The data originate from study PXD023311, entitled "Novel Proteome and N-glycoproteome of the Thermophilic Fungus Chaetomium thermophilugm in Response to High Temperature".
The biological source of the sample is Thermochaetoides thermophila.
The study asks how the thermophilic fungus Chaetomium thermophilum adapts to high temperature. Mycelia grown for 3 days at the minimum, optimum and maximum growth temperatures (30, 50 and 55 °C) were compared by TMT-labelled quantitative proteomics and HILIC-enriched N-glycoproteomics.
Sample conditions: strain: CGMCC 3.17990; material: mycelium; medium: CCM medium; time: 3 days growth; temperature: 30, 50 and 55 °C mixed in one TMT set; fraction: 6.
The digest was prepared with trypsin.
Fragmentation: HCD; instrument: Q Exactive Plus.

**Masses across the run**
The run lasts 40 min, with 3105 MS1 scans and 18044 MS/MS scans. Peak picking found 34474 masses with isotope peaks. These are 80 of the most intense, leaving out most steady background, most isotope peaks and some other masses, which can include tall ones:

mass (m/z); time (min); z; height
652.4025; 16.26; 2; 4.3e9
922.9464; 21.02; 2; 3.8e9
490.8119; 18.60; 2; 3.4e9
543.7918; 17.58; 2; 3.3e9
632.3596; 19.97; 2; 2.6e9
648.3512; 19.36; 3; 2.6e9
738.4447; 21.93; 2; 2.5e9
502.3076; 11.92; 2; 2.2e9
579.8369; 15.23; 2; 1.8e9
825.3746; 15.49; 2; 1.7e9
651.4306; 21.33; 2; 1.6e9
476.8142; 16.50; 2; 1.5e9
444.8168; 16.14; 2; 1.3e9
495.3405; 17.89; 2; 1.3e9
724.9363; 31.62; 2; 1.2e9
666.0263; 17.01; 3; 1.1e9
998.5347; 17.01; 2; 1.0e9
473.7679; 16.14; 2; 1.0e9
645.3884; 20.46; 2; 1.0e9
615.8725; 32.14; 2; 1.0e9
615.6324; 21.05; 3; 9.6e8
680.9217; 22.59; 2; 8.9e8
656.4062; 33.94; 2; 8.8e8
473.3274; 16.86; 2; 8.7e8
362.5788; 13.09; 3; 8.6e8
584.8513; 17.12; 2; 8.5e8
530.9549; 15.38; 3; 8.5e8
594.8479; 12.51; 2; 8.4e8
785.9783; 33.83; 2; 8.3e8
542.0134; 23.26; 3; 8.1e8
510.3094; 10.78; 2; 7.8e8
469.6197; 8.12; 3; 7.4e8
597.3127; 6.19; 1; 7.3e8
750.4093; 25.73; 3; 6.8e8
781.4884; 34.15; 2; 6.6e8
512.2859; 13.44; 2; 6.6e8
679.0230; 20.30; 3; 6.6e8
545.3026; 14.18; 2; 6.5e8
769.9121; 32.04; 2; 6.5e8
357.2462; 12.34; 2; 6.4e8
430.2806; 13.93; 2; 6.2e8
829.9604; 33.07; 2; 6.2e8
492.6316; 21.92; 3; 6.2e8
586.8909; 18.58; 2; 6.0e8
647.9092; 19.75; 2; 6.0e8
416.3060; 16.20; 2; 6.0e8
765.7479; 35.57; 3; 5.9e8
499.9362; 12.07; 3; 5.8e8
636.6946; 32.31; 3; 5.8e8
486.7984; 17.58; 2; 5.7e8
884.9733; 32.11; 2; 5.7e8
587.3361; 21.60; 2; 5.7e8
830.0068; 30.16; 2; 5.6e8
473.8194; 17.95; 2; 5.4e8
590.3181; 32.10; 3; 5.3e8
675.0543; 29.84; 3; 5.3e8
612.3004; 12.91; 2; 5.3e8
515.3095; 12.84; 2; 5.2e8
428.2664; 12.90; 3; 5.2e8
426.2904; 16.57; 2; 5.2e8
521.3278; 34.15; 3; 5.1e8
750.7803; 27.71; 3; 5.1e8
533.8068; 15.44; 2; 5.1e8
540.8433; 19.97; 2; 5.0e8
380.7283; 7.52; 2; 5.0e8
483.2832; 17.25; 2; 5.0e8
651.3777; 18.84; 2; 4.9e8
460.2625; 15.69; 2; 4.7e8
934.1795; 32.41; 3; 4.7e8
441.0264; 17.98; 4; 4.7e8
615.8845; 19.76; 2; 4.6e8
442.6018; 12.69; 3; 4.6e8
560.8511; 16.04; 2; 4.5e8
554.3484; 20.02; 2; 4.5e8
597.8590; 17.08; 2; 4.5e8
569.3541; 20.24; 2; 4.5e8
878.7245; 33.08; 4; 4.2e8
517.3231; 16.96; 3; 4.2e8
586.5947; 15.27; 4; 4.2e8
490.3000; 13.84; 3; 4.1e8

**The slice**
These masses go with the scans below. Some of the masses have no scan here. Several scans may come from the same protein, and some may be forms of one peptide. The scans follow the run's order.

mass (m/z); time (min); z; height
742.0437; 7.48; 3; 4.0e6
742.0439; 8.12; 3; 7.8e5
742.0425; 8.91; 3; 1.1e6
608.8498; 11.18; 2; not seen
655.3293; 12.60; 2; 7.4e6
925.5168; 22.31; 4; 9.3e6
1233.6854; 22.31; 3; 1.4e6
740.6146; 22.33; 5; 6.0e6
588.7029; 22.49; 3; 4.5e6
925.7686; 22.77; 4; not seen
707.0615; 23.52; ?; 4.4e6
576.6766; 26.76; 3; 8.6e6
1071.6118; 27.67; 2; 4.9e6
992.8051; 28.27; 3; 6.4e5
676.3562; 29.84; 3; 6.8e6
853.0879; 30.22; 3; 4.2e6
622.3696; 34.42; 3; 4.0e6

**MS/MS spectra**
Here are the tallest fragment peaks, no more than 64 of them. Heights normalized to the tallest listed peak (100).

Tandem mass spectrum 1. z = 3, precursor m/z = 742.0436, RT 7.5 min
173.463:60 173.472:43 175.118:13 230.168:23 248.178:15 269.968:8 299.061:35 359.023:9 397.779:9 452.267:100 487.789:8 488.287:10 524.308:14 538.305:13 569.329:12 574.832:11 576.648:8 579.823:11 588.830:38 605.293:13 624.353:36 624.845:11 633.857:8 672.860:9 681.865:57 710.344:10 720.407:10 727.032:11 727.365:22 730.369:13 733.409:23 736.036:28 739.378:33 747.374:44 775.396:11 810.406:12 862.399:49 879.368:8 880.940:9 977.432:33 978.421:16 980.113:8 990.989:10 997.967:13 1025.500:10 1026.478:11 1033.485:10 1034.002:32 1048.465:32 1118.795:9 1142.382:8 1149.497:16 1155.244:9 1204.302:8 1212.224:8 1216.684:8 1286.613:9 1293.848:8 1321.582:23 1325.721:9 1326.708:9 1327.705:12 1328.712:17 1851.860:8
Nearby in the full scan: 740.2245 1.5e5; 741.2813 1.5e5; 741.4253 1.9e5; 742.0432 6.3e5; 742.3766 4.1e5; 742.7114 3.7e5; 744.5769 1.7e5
Assigned peaks:
m/z 175.118: y1 +R
m/z 605.293: y6
m/z 747.374: y8 +AA
m/z 862.399: y9 +D
m/z 977.432: y10 +N[Deamidated]
m/z 1048.465: y11 +A
m/z 1149.497: y12 +T
m/z 1321.582: y14 +AT
m/z 452.267: b4^2
m/z 487.789: b5^2 +A
m/z 538.305: b6^2 +T
m/z 588.830: b7^2 +T
m/z 624.353: b8^2 +A
m/z 681.865: b9^2 +N[Deamidated]
m/z 739.378: b10^2 +D
m/z 810.406: b12^2 +AA
m/z 1025.500: b17^2
m/z 579.823: b7-18^2
m/z 672.860: b9-18^2
m/z 730.369: b10-18^2
m/z 880.940: b14-17^2
m/z 736.036: prec-18^3
m/z 230.168: intact tag
m/z 488.287: b5^2 13C
Candidates, best first:
1. [TMT6plex]-NK[TMT6plex]SDATTAN[Deamidated]DAASANASR (firm, 99%)

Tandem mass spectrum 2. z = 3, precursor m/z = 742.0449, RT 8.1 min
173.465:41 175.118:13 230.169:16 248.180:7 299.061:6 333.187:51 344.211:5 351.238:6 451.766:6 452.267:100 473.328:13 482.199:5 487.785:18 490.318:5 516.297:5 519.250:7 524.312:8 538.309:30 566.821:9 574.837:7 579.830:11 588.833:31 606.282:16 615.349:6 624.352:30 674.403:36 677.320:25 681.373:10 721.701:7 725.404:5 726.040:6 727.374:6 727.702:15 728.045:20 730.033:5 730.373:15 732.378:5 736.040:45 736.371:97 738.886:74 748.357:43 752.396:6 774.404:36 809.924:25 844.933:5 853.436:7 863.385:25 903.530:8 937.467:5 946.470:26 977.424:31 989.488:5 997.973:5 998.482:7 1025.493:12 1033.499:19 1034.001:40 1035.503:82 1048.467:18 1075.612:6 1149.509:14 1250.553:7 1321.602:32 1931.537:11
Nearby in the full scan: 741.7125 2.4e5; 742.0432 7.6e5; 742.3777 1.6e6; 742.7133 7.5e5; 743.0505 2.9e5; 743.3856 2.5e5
Same precursor as scan 1. A modification may sit on another residue here, which would move the fragments between the two sites. Shared peaks include that scan's b6^2, b7^2, b8^2, y1, y10, y11, y12 and y14.
Assigned peaks:
m/z 175.118: y1 +R
m/z 333.187: y3 +AS
m/z 519.250: y5 +AN[Deamidated]
m/z 606.282: y6 +S
m/z 677.320: y7 +A
m/z 748.357: y8 +A
m/z 863.385: y9 +D
m/z 977.424: y10 +N
m/z 1048.467: y11 +A
m/z 1149.509: y12 +T
m/z 1250.553: y13 +T
m/z 1321.602: y14 +A
m/z 344.211: b1 +[TMT6plex]-N
m/z 351.238: b2^2 +K[TMT6plex]
m/z 903.530: b4 +SD
m/z 452.267: b4^2
m/z 487.785: b5^2 +A
m/z 1075.612: b6 +T
m/z 538.309: b6^2
m/z 588.833: b7^2 +T
m/z 624.352: b8^2 +A
m/z 681.373: b9^2 +N
m/z 738.886: b10^2 +D
m/z 774.404: b11^2 +A
m/z 809.924: b12^2 +A
m/z 853.436: b13^2 +S
m/z 946.470: b15^2 +AN[Deamidated]
m/z 579.830: b7-18^2
m/z 615.349: b8-18^2
m/z 730.373: b10-17^2
m/z 844.933: b13-17^2
m/z 937.467: b15-18^2
m/z 736.040: prec-18^3
m/z 736.371: prec-17^3
m/z 230.169: intact tag
Candidates, best first:
1. [TMT6plex]-NK[TMT6plex]SDATTANDAASAN[Deamidated]ASR (firm, 99%)

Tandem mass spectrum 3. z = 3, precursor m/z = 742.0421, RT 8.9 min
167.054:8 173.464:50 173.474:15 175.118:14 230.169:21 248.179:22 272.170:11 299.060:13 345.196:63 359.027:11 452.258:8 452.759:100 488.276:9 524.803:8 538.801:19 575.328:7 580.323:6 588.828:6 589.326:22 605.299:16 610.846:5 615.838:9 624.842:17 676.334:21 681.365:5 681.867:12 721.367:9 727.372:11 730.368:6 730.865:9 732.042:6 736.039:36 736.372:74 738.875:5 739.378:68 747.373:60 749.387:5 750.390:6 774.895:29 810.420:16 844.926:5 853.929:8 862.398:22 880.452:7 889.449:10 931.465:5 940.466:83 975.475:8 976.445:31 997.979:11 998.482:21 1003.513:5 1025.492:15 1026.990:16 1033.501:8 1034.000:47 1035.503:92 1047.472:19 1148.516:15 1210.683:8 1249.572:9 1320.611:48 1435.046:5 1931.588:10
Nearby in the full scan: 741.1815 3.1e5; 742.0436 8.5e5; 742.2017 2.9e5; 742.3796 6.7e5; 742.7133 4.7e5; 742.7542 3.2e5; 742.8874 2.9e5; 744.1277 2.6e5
The same precursor as scan 1. A modification may sit on another residue here, which would move the fragments between the two sites. Recurring here: that scan's b9^2, b10^2, b12^2, y1, y6, y8 and y9.
Assigned peaks:
m/z 175.118: y1 +R
m/z 605.299: y6
m/z 676.334: y7 +A
m/z 747.373: y8 +A
m/z 862.398: y9 +D
m/z 976.445: y10 +N
m/z 1047.472: y11 +A
m/z 1148.516: y12 +T
m/z 1249.572: y13 +T
m/z 1320.611: y14 +A
m/z 940.466: y17^2 +K[TMT6plex]SD
m/z 345.196: b1 +[TMT6plex]-N[Deamidated]
m/z 452.759: b4^2 +K[TMT6plex]SD
m/z 488.276: b5^2 +A
m/z 538.801: b6^2 +T
m/z 589.326: b7^2 +T
m/z 624.842: b8^2 +A
m/z 681.867: b9^2 +N
m/z 739.378: b10^2 +D
m/z 774.895: b11^2 +A
m/z 810.420: b12^2 +A
m/z 853.929: b13^2 +S
m/z 889.449: b14^2 +A
m/z 931.465: y17-18^2
m/z 580.323: b7-18^2
m/z 615.838: b8-18^2
m/z 730.368: b10-18^2
m/z 730.865: b10-17^2
m/z 844.926: b13-18^2
m/z 880.452: b14-18^2
m/z 736.039: prec-18^3
m/z 736.372: prec-17^3
m/z 230.169: intact tag
Candidates, best first:
1. [TMT6plex]-N[Deamidated]K[TMT6plex]SDATTANDAASANASR (firm, 99%)

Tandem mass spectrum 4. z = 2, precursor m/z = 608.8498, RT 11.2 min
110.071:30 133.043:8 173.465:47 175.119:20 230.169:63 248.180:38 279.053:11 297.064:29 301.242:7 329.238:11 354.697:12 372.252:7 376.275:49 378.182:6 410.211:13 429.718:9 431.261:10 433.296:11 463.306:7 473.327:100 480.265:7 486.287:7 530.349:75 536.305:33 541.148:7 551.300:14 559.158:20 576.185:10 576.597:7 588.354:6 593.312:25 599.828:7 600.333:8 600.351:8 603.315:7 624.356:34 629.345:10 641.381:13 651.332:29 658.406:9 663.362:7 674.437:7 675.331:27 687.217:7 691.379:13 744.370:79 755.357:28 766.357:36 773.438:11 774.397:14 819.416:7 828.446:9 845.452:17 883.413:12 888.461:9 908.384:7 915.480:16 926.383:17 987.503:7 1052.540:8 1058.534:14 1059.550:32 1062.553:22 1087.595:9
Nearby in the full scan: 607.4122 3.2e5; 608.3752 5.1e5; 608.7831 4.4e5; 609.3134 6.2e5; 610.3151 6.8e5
Assigned peaks:
m/z 376.275: y1 +K[TMT6plex]
m/z 473.327: y2 +P
m/z 588.354: y3 +D
m/z 888.461: y6 +NAD
m/z 329.238: b1 +[TMT6plex]-V
m/z 629.345: b4 +NAD
m/z 744.370: b5 +D
m/z 301.242: a1
m/z 600.333: prec-17^2
m/z 230.169: intact tag
Candidates, best first:
1. [TMT6plex]-VNADDPK[TMT6plex] (speculative, 30%)
2. something unlisted (fair, 70%)

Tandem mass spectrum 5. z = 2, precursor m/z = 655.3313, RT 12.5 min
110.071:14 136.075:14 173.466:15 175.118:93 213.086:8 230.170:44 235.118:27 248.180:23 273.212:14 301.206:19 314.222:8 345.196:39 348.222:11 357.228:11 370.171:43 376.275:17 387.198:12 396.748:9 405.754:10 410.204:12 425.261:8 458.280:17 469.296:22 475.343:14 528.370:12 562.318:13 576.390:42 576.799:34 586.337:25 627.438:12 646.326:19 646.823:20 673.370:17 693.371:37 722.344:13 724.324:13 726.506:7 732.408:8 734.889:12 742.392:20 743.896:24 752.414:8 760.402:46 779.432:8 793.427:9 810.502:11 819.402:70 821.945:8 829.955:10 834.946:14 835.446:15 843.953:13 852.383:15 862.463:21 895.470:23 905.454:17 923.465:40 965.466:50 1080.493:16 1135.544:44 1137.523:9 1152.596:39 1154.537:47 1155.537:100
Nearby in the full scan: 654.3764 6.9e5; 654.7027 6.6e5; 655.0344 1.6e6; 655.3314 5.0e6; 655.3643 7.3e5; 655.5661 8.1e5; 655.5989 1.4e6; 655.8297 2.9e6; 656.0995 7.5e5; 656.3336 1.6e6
Assigned peaks:
m/z 175.118: y1 +R
m/z 387.198: y3 +PD
m/z 724.324: y6 +SSY
m/z 852.383: y7 +Q
m/z 965.466: y8 +L
m/z 345.196: b1 +[TMT6plex]-D
m/z 458.280: b2 +L
m/z 586.337: b3 +Q
m/z 673.370: b4 +S
m/z 760.402: b5 +S
m/z 923.465: b6 +Y
m/z 1135.544: b8 +PD
m/z 370.171: y3-17
m/z 742.392: b5-18
m/z 905.454: b6-18
m/z 732.408: a5
m/z 895.470: a6
m/z 646.326: prec-18^2
m/z 646.823: prec-17^2
m/z 136.075: Y immonium
m/z 230.170: intact tag
Candidates, best first:
1. [TMT6plex]-DLQSSYPDR (firm, 99%)

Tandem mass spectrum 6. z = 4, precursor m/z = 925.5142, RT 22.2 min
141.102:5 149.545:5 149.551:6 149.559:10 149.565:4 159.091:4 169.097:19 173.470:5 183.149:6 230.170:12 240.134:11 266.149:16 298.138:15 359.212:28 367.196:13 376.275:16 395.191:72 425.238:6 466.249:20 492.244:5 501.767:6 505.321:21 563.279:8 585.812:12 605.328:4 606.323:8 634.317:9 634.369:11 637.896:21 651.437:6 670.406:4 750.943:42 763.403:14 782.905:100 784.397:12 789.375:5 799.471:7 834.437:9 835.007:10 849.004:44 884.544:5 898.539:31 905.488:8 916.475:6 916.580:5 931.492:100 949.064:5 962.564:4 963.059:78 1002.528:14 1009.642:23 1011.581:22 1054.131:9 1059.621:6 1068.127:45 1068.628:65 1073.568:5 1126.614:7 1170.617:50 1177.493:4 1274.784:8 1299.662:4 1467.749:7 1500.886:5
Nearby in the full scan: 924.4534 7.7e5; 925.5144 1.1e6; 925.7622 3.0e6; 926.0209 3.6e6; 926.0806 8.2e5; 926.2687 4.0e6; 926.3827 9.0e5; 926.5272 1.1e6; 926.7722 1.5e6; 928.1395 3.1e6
Assigned peaks:
m/z 376.275: y1 +K[TMT6plex]
m/z 505.321: y2 +E
m/z 763.403: y4 +EE
m/z 834.437: y5 +A
m/z 931.492: y6 +P
m/z 466.249: y6^2
m/z 1002.528: y7 +A
m/z 501.767: y7^2
m/z 1073.568: y8 +A
m/z 1170.617: y9 +P
m/z 585.812: y9^2
m/z 1299.662: y10 +E
m/z 1467.749: y12 +PA
m/z 782.905: y13^2 +P
m/z 359.212: b1 +[TMT6plex]-E
m/z 1009.642: b5
m/z 1274.784: b8 +PPA
m/z 637.896: b8^2
m/z 1500.886: b10 +PE
m/z 750.943: b10^2
m/z 799.471: b11^2 +P
m/z 849.004: b12^2 +V
m/z 898.539: b13^2 +V
m/z 963.059: b14^2 +E
m/z 1011.581: b15^2 +P
m/z 1068.127: b16^2 +L
m/z 1059.621: b16-17^2
m/z 141.102: internal-PA-28
m/z 169.097: internal-PA
m/z 240.134: internal-PAA
m/z 266.149: internal-PPA
m/z 298.138: internal-APE
m/z 395.191: internal-PAPE
m/z 425.238: internal-EPVV
m/z 492.244: internal-PPAPE
m/z 563.279: internal-PPAEPA
m/z 605.328: internal-PLPPAE
m/z 651.437: internal-PPVK[TMT6plex]
m/z 230.170: intact tag
m/z 1068.628: b16^2 13C
Candidates, best first:
1. [TMT6plex]-EPPVK[TMT6plex]PPAPEPVVEPLPPAEPAAPAEEEK[TMT6plex] (firm, 99%)

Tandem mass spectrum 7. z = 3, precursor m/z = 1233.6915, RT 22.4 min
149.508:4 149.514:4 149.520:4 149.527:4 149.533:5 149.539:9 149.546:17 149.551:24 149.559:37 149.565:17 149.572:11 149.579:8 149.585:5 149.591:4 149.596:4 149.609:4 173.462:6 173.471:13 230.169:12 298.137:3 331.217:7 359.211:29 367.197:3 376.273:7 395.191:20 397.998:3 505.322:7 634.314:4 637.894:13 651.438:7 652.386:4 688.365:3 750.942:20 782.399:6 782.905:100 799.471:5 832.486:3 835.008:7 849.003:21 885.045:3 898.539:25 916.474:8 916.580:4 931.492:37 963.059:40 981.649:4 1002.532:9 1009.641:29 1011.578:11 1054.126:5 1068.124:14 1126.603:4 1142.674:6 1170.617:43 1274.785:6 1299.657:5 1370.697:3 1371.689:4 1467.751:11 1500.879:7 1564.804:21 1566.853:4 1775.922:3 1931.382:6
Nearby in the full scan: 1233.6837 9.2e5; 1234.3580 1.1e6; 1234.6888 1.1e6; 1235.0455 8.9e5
The same neutral mass as scan 6, in a different charge state and at about the same time. The peaks in common include scan 6's y1, y2, y6, y7, y9, y10, y12 and y13^2.
Assigned peaks:
m/z 376.273: y1 +K[TMT6plex]
m/z 505.322: y2 +E
m/z 931.492: y6
m/z 1002.532: y7 +A
m/z 1170.617: y9 +PA
m/z 1299.657: y10 +E
m/z 1370.697: y11 +A
m/z 1467.751: y12 +P
m/z 1564.804: y13 +P
m/z 782.905: y13^2
m/z 359.211: b1 +[TMT6plex]-E
m/z 652.386: b4 +PPV
m/z 1009.641: b5 +K[TMT6plex]
m/z 1274.785: b8 +PPA
m/z 637.894: b8^2
m/z 1500.879: b10 +PE
m/z 750.942: b10^2
m/z 799.471: b11^2 +P
m/z 849.003: b12^2 +V
m/z 898.539: b13^2 +V
m/z 963.059: b14^2 +E
m/z 1011.578: b15^2 +P
m/z 1068.124: b16^2 +L
m/z 331.217: a1
m/z 981.649: a5
m/z 298.137: internal-APE
m/z 395.191: internal-PAPE
m/z 651.438: internal-PPVK[TMT6plex]
m/z 230.169: intact tag
m/z 1371.689: y11 13C
Candidates, best first:
1. [TMT6plex]-EPPVK[TMT6plex]PPAPEPVVEPLPPAEPAAPAEEEK[TMT6plex] (firm, 99%)

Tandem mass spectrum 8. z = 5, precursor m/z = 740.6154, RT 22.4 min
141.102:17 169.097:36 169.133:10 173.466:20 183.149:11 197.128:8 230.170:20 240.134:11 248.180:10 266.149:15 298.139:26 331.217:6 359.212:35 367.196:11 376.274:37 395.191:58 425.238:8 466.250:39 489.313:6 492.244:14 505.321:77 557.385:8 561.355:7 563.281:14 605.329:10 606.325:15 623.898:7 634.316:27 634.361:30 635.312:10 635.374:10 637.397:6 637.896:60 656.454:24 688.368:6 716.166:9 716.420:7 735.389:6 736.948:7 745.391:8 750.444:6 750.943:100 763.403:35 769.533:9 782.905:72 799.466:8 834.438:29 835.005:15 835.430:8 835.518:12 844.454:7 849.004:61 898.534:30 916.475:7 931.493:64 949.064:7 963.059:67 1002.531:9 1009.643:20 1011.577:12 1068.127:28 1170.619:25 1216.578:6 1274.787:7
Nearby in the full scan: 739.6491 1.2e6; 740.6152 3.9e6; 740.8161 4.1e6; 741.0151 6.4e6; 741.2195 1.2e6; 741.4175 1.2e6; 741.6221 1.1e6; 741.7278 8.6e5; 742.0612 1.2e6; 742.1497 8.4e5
Same neutral mass as scan 7, at another charge and at about the same time. Recurring here: that scan's b15^2, b16^2, y1, y2, y6, y7, y9 and y13^2.
Assigned peaks:
m/z 376.274: y1 +K[TMT6plex]
m/z 505.321: y2 +E
m/z 634.361: y3 +E
m/z 763.403: y4 +E
m/z 834.438: y5 +A
m/z 931.493: y6 +P
m/z 466.250: y6^2
m/z 1002.531: y7 +A
m/z 1170.619: y9 +PA
m/z 782.905: y13^2
m/z 359.212: b1 +[TMT6plex]-E
m/z 1009.643: b5
m/z 1274.787: b8 +PPA
m/z 637.896: b8^2
m/z 750.943: b10^2 +PE
m/z 799.466: b11^2 +P
m/z 849.004: b12^2 +V
m/z 898.534: b13^2 +V
m/z 963.059: b14^2 +E
m/z 1011.577: b15^2 +P
m/z 1068.127: b16^2 +L
m/z 745.391: y4-18
m/z 331.217: a1
m/z 141.102: internal-PA-28
m/z 169.097: internal-PA
m/z 169.133: internal-PV-28
m/z 197.128: internal-PV
m/z 240.134: internal-PAA
m/z 266.149: internal-PPA
m/z 298.139: internal-APE
m/z 395.191: internal-PAPE
m/z 425.238: internal-EPVV
m/z 492.244: internal-PPAPE
m/z 563.281: internal-PPAEPA
m/z 605.329: internal-PLPPAE
m/z 635.374: internal-PVVEPL
m/z 230.170: intact tag
Candidates, best first:
1. [TMT6plex]-EPPVK[TMT6plex]PPAPEPVVEPLPPAEPAAPAEEEK[TMT6plex] (firm, 99%)

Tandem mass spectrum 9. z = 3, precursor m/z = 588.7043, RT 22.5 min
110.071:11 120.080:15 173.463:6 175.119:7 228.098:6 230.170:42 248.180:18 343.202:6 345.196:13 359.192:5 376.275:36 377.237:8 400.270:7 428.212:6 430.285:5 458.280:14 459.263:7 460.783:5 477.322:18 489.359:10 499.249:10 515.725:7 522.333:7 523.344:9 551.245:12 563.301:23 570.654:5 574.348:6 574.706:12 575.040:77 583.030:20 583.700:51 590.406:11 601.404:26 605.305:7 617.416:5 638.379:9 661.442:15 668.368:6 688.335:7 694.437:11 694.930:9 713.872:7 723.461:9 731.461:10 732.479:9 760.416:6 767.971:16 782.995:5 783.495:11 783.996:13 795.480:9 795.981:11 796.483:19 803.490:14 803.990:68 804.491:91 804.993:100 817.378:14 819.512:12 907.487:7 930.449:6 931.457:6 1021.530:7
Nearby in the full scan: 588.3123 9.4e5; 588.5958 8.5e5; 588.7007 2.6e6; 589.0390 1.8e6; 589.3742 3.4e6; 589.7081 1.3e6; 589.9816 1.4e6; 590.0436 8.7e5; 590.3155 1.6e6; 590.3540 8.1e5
Assigned peaks:
m/z 376.275: y1 +K[TMT6plex]
m/z 489.359: y2 +L
m/z 617.416: y3 +Q
m/z 731.461: y4 +N
m/z 601.404: y6^2 +K[TMT6plex]I
m/z 694.437: y8^2 +AD
m/z 377.237: b1 +[TMT6plex]-F
m/z 563.301: b3 +AD
m/z 460.783: b4^2 +K[TMT6plex]
m/z 574.348: b6^2 +IN
m/z 638.379: b7^2 +Q
m/z 583.030: prec-17^3
m/z 120.080: F immonium
m/z 230.170: intact tag
Candidates, best first:
1. [TMT6plex]-FADK[TMT6plex]INQLK[TMT6plex] (firm, 99%)

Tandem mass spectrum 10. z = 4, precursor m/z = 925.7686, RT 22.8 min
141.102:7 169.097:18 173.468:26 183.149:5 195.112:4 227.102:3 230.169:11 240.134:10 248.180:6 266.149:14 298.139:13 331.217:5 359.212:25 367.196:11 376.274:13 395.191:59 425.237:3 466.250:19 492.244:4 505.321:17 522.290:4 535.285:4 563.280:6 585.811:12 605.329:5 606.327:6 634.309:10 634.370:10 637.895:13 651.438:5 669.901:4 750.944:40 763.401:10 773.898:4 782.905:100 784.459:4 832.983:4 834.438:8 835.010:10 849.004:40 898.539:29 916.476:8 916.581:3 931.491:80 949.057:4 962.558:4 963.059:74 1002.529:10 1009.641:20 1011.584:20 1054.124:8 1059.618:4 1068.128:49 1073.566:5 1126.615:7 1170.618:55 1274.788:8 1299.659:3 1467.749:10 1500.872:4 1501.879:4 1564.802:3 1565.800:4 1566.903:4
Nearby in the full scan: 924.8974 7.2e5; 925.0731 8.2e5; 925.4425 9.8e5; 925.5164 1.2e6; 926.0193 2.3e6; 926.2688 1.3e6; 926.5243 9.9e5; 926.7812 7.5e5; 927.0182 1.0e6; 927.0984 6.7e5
Assigned peaks:
m/z 376.274: y1 +K[TMT6plex]
m/z 505.321: y2 +E
m/z 763.401: y4 +EE
m/z 834.438: y5 +A
m/z 931.491: y6 +P
m/z 466.250: y6^2
m/z 1002.529: y7 +A
m/z 1073.566: y8 +A
m/z 1170.618: y9 +P
m/z 585.811: y9^2
m/z 1299.659: y10 +E
m/z 1467.749: y12 +PA
m/z 1564.802: y13 +P
m/z 782.905: y13^2
m/z 359.212: b1 +[TMT6plex]-E
m/z 1009.641: b5
m/z 1274.788: b8 +PPA
m/z 637.895: b8^2
m/z 1500.872: b10 +PE
m/z 750.944: b10^2
m/z 849.004: b12^2 +PV
m/z 898.539: b13^2 +V
m/z 963.059: b14^2 +E
m/z 1011.584: b15^2 +P
m/z 1068.128: b16^2 +L
m/z 773.898: y13-18^2
m/z 1059.618: b16-17^2
m/z 331.217: a1
m/z 141.102: internal-PA-28
m/z 169.097: internal-PA
m/z 195.112: internal-PP
m/z 227.102: internal-PE
m/z 240.134: internal-PAA
m/z 266.149: internal-PPA
m/z 298.139: internal-APE
m/z 395.191: internal-PAPE
m/z 425.237: internal-EPVV
m/z 492.244: internal-PPAPE
m/z 522.290: internal-PEPVV
m/z 563.280: internal-PPAEPA
m/z 605.329: internal-PLPPAE
m/z 651.438: internal-PPVK[TMT6plex]
m/z 230.169: intact tag
m/z 606.327: internal-PLPPAE 13C
m/z 1501.879: b10 13C
m/z 1565.800: y13 13C
Candidates, best first:
1. [TMT6plex]-EPPVK[TMT6plex]PPAPEPVVEPLPPAEPAAPAEEEK[TMT6plex] isolated at M+1 (firm, 99%)

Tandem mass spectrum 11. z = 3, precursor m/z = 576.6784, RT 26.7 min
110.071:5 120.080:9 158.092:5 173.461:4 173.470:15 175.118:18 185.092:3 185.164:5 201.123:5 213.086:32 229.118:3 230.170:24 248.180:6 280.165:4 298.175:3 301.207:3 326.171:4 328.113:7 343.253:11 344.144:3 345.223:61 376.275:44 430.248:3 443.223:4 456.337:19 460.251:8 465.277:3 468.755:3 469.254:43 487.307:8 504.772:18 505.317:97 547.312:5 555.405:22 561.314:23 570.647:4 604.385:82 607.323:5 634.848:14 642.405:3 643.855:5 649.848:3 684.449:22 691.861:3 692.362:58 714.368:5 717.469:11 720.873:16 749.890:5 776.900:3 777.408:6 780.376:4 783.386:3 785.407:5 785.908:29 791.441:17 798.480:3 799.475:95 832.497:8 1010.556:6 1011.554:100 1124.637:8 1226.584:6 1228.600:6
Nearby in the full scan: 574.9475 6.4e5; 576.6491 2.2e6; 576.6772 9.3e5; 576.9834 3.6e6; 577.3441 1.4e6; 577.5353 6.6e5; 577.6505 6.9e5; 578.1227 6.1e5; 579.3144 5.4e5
Assigned peaks:
m/z 376.275: y1 +K[TMT6plex]
m/z 505.317: y2 +E
m/z 604.385: y3 +V
m/z 717.469: y4 +I
m/z 832.497: y5 +D
m/z 465.277: y6^2 +P
m/z 343.253: b1 +[TMT6plex]-L
m/z 456.337: b2 +I
m/z 555.405: b3 +V
m/z 684.449: b4 +E
m/z 799.475: b5 +D
m/z 1011.554: b7 +PD
m/z 1124.637: b8 +I
m/z 487.307: y2-18
m/z 185.092: internal-DP-28
m/z 201.123: internal-VE-28
m/z 213.086: internal-DP
m/z 229.118: internal-VE
m/z 326.171: internal-PDI
m/z 328.113: internal-DPD
m/z 344.144: internal-VED
m/z 230.170: intact tag
Candidates, best first:
1. [TMT6plex]-LIVEDPDIVEK[TMT6plex] (firm, 99%)

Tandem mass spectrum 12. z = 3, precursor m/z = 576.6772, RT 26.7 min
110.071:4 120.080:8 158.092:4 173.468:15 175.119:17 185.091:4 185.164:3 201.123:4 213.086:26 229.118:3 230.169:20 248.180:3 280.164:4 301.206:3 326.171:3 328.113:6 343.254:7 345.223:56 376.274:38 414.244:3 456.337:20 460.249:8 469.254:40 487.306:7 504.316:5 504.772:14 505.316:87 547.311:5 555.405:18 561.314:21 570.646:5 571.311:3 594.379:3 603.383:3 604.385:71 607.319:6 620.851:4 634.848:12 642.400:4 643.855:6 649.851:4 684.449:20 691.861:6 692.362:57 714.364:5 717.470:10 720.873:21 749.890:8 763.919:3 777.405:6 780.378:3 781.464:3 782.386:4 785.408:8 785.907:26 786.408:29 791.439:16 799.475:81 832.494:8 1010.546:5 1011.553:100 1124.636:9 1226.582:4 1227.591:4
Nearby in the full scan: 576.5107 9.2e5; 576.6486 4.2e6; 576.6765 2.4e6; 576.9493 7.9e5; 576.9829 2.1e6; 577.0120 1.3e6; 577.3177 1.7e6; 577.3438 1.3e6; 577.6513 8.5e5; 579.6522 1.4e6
Same precursor as scan 11 and at about the same time. The peaks in common include that scan's b5, b7, b8, y1, y2, y3, y4 and y5.
Assigned peaks:
m/z 376.274: y1 +K[TMT6plex]
m/z 505.316: y2 +E
m/z 604.385: y3 +V
m/z 717.470: y4 +I
m/z 832.494: y5 +D
m/z 343.254: b1 +[TMT6plex]-L
m/z 456.337: b2 +I
m/z 555.405: b3 +V
m/z 684.449: b4 +E
m/z 799.475: b5 +D
m/z 1011.553: b7 +PD
m/z 1124.636: b8 +I
m/z 487.306: y2-18
m/z 781.464: b5-18
m/z 185.091: internal-DP-28
m/z 201.123: internal-VE-28
m/z 213.086: internal-DP
m/z 229.118: internal-VE
m/z 326.171: internal-PDI
m/z 328.113: internal-DPD
m/z 230.169: intact tag
Candidates, best first:
1. [TMT6plex]-LIVEDPDIVEK[TMT6plex] (firm, 99%)

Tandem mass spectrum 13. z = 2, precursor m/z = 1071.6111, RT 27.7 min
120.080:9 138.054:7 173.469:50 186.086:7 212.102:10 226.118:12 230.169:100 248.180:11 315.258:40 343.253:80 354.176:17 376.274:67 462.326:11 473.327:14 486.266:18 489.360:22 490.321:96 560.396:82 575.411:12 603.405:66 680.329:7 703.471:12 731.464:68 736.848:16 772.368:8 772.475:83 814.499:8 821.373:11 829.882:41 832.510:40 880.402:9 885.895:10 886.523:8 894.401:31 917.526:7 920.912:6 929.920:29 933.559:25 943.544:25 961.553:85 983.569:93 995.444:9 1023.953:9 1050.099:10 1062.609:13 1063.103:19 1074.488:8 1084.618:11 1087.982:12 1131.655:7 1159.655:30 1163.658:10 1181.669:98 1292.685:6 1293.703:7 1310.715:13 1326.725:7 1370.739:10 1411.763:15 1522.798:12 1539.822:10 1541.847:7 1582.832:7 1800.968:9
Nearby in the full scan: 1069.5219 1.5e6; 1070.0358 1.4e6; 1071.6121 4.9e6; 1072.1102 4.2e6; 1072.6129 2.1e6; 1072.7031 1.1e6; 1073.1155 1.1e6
Assigned peaks:
m/z 376.274: y1 +K[TMT6plex]
m/z 489.360: y2 +L
m/z 560.396: y3 +A
m/z 772.475: y5 +PD
m/z 886.523: y6 +N
m/z 983.569: y7 +P
m/z 1084.618: y8 +T
m/z 1181.669: y9 +P
m/z 1310.715: y10 +E
m/z 1411.763: y11 +T
m/z 1539.822: y12 +Q
m/z 343.253: b1 +[TMT6plex]-I
m/z 490.321: b2 +F
m/z 603.405: b3 +I
m/z 731.464: b4 +Q
m/z 832.510: b5 +T
m/z 961.553: b6 +E
m/z 1159.655: b8 +PT
m/z 1370.739: b10 +PN
m/z 1582.832: b12 +PD
m/z 1163.658: y9-18
m/z 1522.798: y12-17
m/z 814.499: b5-18
m/z 943.544: b6-18
m/z 315.258: a1
m/z 462.326: a2
m/z 575.411: a3
m/z 703.471: a4
m/z 933.559: a6
m/z 1131.655: a8
m/z 1062.609: prec-18^2
m/z 1063.103: prec-17^2
m/z 212.102: internal-PN
m/z 120.080: F immonium
m/z 230.169: intact tag
Candidates, best first:
1. [TMT6plex]-IFIQTEPTPNPDALK[TMT6plex] (firm, 99%)

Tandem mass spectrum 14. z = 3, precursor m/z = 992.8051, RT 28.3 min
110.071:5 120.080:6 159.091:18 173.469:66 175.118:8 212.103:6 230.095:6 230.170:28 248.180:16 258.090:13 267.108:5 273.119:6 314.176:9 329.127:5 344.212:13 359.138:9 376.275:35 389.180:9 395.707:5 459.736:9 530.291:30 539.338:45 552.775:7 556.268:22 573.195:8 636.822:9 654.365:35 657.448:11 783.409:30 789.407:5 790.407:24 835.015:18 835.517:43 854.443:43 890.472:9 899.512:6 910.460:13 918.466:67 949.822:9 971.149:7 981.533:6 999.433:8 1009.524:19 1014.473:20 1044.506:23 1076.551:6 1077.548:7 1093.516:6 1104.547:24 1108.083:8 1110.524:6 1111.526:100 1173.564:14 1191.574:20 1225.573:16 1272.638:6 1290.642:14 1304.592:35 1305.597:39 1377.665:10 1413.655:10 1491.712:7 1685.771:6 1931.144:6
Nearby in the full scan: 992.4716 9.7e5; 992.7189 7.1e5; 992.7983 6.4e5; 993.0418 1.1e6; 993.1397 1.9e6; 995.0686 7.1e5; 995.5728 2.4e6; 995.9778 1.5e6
Assigned peaks:
m/z 376.275: y1 +K[TMT6plex]
m/z 539.338: y2 +Y
m/z 654.365: y3 +D
m/z 783.409: y4 +E
m/z 854.443: y5 +A
m/z 1014.473: y6 +C[Carbamidomethyl]
m/z 1111.526: y7 +P
m/z 556.268: y7^2
m/z 1225.573: y8 +N
m/z 1413.655: y10 +ST
m/z 1685.771: y14
m/z 344.212: b1 +[TMT6plex]-N
m/z 530.291: b2 +W
m/z 790.407: b4 +PY
m/z 918.466: b5 +Q
m/z 1104.547: b6 +W
m/z 1191.574: b7 +S
m/z 1290.642: b8 +V
m/z 1377.665: b9 +S
m/z 1491.712: b11 +GG
m/z 1173.564: b7-18
m/z 1272.638: b8-18
m/z 890.472: a5
m/z 1076.551: a6
m/z 212.103: internal-NP
m/z 230.095: internal-PC[Carbamidomethyl]-28
m/z 258.090: internal-PC[Carbamidomethyl]
m/z 273.119: internal-SGGA
m/z 329.127: internal-PC[Carbamidomethyl]A
m/z 389.180: internal-PYQ
m/z 573.195: internal-PC[Carbamidomethyl]AED
m/z 159.091: W immonium
m/z 230.170: intact tag
m/z 1077.548: a6 13C
Candidates, best first:
1. [TMT6plex]-NWPYQWSVSGGASTNPC[Carbamidomethyl]AEDYK[TMT6plex] isolated at M+1 (firm, 99%)

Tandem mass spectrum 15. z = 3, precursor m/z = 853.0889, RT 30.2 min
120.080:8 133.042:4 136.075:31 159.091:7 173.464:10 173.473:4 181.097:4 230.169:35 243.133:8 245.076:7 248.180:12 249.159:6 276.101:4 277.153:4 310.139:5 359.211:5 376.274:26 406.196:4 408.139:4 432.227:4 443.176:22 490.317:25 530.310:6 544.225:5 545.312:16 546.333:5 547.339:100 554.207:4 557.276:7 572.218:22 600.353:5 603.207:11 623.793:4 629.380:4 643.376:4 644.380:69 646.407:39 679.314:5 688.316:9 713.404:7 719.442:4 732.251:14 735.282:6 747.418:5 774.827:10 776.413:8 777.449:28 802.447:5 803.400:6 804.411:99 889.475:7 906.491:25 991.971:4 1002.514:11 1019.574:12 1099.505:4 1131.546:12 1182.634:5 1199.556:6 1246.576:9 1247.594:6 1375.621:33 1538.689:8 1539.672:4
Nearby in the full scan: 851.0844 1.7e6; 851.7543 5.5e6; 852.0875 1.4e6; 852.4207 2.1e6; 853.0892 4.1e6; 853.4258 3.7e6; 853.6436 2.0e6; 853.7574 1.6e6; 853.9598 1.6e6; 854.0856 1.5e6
Assigned peaks:
m/z 376.274: y1 +K[TMT6plex]
m/z 490.317: y2 +N
m/z 547.339: y3 +G
m/z 646.407: y4 +V
m/z 777.449: y5 +M
m/z 906.491: y6 +E
m/z 1019.574: y7 +L
m/z 1182.634: y8 +Y
m/z 432.227: b2 +[TMT6plex]-DS
m/z 545.312: b3 +L
m/z 644.380: b4 +V
m/z 804.411: b5 +C[Carbamidomethyl]
m/z 1002.514: b7 +PT
m/z 1131.546: b8 +E
m/z 1246.576: b9 +D
m/z 1375.621: b10 +E
m/z 1538.689: b11 +Y
m/z 530.310: y3-17
m/z 629.380: y4-17
m/z 776.413: a5
m/z 243.133: internal-LE
m/z 245.076: internal-ED
m/z 249.159: internal-YL-28
m/z 277.153: internal-YL
m/z 406.196: internal-EYL
m/z 408.139: internal-DEY
m/z 443.176: internal-PTED
m/z 572.218: internal-PTEDE
m/z 735.282: internal-PTEDEY
m/z 133.042: C(cam) immonium
m/z 136.075: Y immonium
m/z 230.169: intact tag
Candidates, best first:
1. [TMT6plex]-DSLVC[Carbamidomethyl]PTEDEYLEMVGNK[TMT6plex] (firm, 99%)

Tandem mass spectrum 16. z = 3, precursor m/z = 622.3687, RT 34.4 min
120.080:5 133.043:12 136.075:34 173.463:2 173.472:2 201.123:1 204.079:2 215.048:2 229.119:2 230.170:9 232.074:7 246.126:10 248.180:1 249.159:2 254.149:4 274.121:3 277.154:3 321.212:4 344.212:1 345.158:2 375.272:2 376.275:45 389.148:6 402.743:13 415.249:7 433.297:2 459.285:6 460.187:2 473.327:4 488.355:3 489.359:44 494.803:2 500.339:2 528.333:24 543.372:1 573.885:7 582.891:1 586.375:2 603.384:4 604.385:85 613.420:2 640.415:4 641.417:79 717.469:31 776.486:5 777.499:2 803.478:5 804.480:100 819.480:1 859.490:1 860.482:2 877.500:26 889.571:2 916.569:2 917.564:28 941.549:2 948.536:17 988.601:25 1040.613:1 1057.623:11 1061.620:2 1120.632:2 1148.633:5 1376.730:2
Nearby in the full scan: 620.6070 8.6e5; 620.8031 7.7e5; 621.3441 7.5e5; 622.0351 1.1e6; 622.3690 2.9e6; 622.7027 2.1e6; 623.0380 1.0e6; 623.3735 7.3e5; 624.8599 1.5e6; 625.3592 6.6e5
Assigned peaks:
m/z 376.275: y1 +K[TMT6plex]
m/z 489.359: y2 +I
m/z 604.385: y3 +D
m/z 717.469: y4 +I
m/z 877.500: y5 +C[Carbamidomethyl]
m/z 948.536: y6 +A
m/z 1061.620: y7 +L
m/z 344.212: b1 +[TMT6plex]-N
m/z 415.249: b2 +A
m/z 528.333: b3 +L
m/z 641.417: b4 +L
m/z 804.480: b5 +Y
m/z 917.564: b6 +L
m/z 988.601: b7 +A
m/z 1148.633: b8 +C[Carbamidomethyl]
m/z 1376.730: b10 +ID
m/z 586.375: y3-18
m/z 859.490: y5-18
m/z 500.339: a3
m/z 613.420: a4
m/z 776.486: a5
m/z 889.571: a6
m/z 1120.632: a8
m/z 201.123: internal-ID-28
m/z 204.079: internal-AC[Carbamidomethyl]-28
m/z 229.119: internal-ID
m/z 232.074: internal-AC[Carbamidomethyl]
m/z 246.126: internal-C[Carbamidomethyl]I-28
m/z 249.159: internal-LY-28
m/z 274.121: internal-C[Carbamidomethyl]I
m/z 277.154: internal-LY
m/z 345.158: internal-LAC[Carbamidomethyl]
m/z 389.148: internal-C[Carbamidomethyl]ID
m/z 460.187: internal-AC[Carbamidomethyl]ID
m/z 133.043: C(cam) immonium
m/z 136.075: Y immonium
m/z 230.170: intact tag
Candidates, best first:
1. [TMT6plex]-NALLYLAC[Carbamidomethyl]IDIK[TMT6plex] (firm, 99%)

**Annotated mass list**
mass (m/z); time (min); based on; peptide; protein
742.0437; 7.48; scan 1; [TMT6plex]-NK[TMT6plex]SDATTAN[Deamidated]DAASANASR; RNA polymerase II degradation factor 1 (G0S6P4)
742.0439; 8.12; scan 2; [TMT6plex]-NK[TMT6plex]SDATTANDAASAN[Deamidated]ASR; RNA polymerase II degradation factor 1 (G0S6P4)
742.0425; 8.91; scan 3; [TMT6plex]-N[Deamidated]K[TMT6plex]SDATTANDAASANASR; RNA polymerase II degradation factor 1 (G0S6P4)
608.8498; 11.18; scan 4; [TMT6plex]-VNADDPK[TMT6plex] (only a guess); tRNA pseudouridine synthase 1 (G0S3J9), if the peptide is right
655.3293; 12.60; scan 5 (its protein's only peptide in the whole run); [TMT6plex]-DLQSSYPDR; Carboxypeptidase M14A (G0S2Y4) (rests on one peptide)
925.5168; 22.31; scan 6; [TMT6plex]-EPPVK[TMT6plex]PPAPEPVVEPLPPAEPAAPAEEEK[TMT6plex]; RNA polymerase II degradation factor 1 (G0S6P4)
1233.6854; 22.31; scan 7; [TMT6plex]-EPPVK[TMT6plex]PPAPEPVVEPLPPAEPAAPAEEEK[TMT6plex]; RNA polymerase II degradation factor 1 (G0S6P4)
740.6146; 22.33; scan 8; [TMT6plex]-EPPVK[TMT6plex]PPAPEPVVEPLPPAEPAAPAEEEK[TMT6plex]; RNA polymerase II degradation factor 1 (G0S6P4)
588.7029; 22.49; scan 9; [TMT6plex]-FADK[TMT6plex]INQLK[TMT6plex]; 26S proteasome regulatory subunit rpn9-like protein (G0SB34)
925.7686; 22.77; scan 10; [TMT6plex]-EPPVK[TMT6plex]PPAPEPVVEPLPPAEPAAPAEEEK[TMT6plex] isolated at M+1; RNA polymerase II degradation factor 1 (G0S6P4)
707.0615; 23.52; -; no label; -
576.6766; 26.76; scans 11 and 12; [TMT6plex]-LIVEDPDIVEK[TMT6plex]; tRNA pseudouridine synthase 1 (G0S3J9)
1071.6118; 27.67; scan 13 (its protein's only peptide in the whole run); [TMT6plex]-IFIQTEPTPNPDALK[TMT6plex]; Nifu-like protein (G0RZ94) (rests on one peptide)
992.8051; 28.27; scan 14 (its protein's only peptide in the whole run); [TMT6plex]-NWPYQWSVSGGASTNPC[Carbamidomethyl]AEDYK[TMT6plex] isolated at M+1; Carboxypeptidase M14A (G0S2Y4) (rests on one peptide)
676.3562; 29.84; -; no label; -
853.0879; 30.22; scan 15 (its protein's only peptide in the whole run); [TMT6plex]-DSLVC[Carbamidomethyl]PTEDEYLEMVGNK[TMT6plex]; Geranylgeranyl pyrophosphate synthetase (GGPP synthetase)-like protein (G0SDD1) (rests on one peptide)
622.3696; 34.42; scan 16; [TMT6plex]-NALLYLAC[Carbamidomethyl]IDIK[TMT6plex]; 26S proteasome regulatory subunit rpn9-like protein (G0SB34)

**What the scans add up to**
- Scans 1, 2, 3, 6, 7, 8 and 10: 2 peptides of RNA polymerase II degradation factor 1 (CTHT_0035110, G0S6P4, Chaetomium thermophilum). These scans cover residues 127-144 and 255-283 of its 955 residues.
- Scans 5 and 14: 2 peptides of Carboxypeptidase M14A (CTHT_0018930, G0S2Y4, Chaetomium thermophilum). These scans cover residues 137-145 and 257-278 of its 422 residues.
- Scans 9 and 16: 2 peptides of 26S proteasome regulatory subunit rpn9-like protein (CTHT_0048730, G0SB34, Chaetomium thermophilum). These scans cover residues 68-76 and 177-188 of its 380 residues.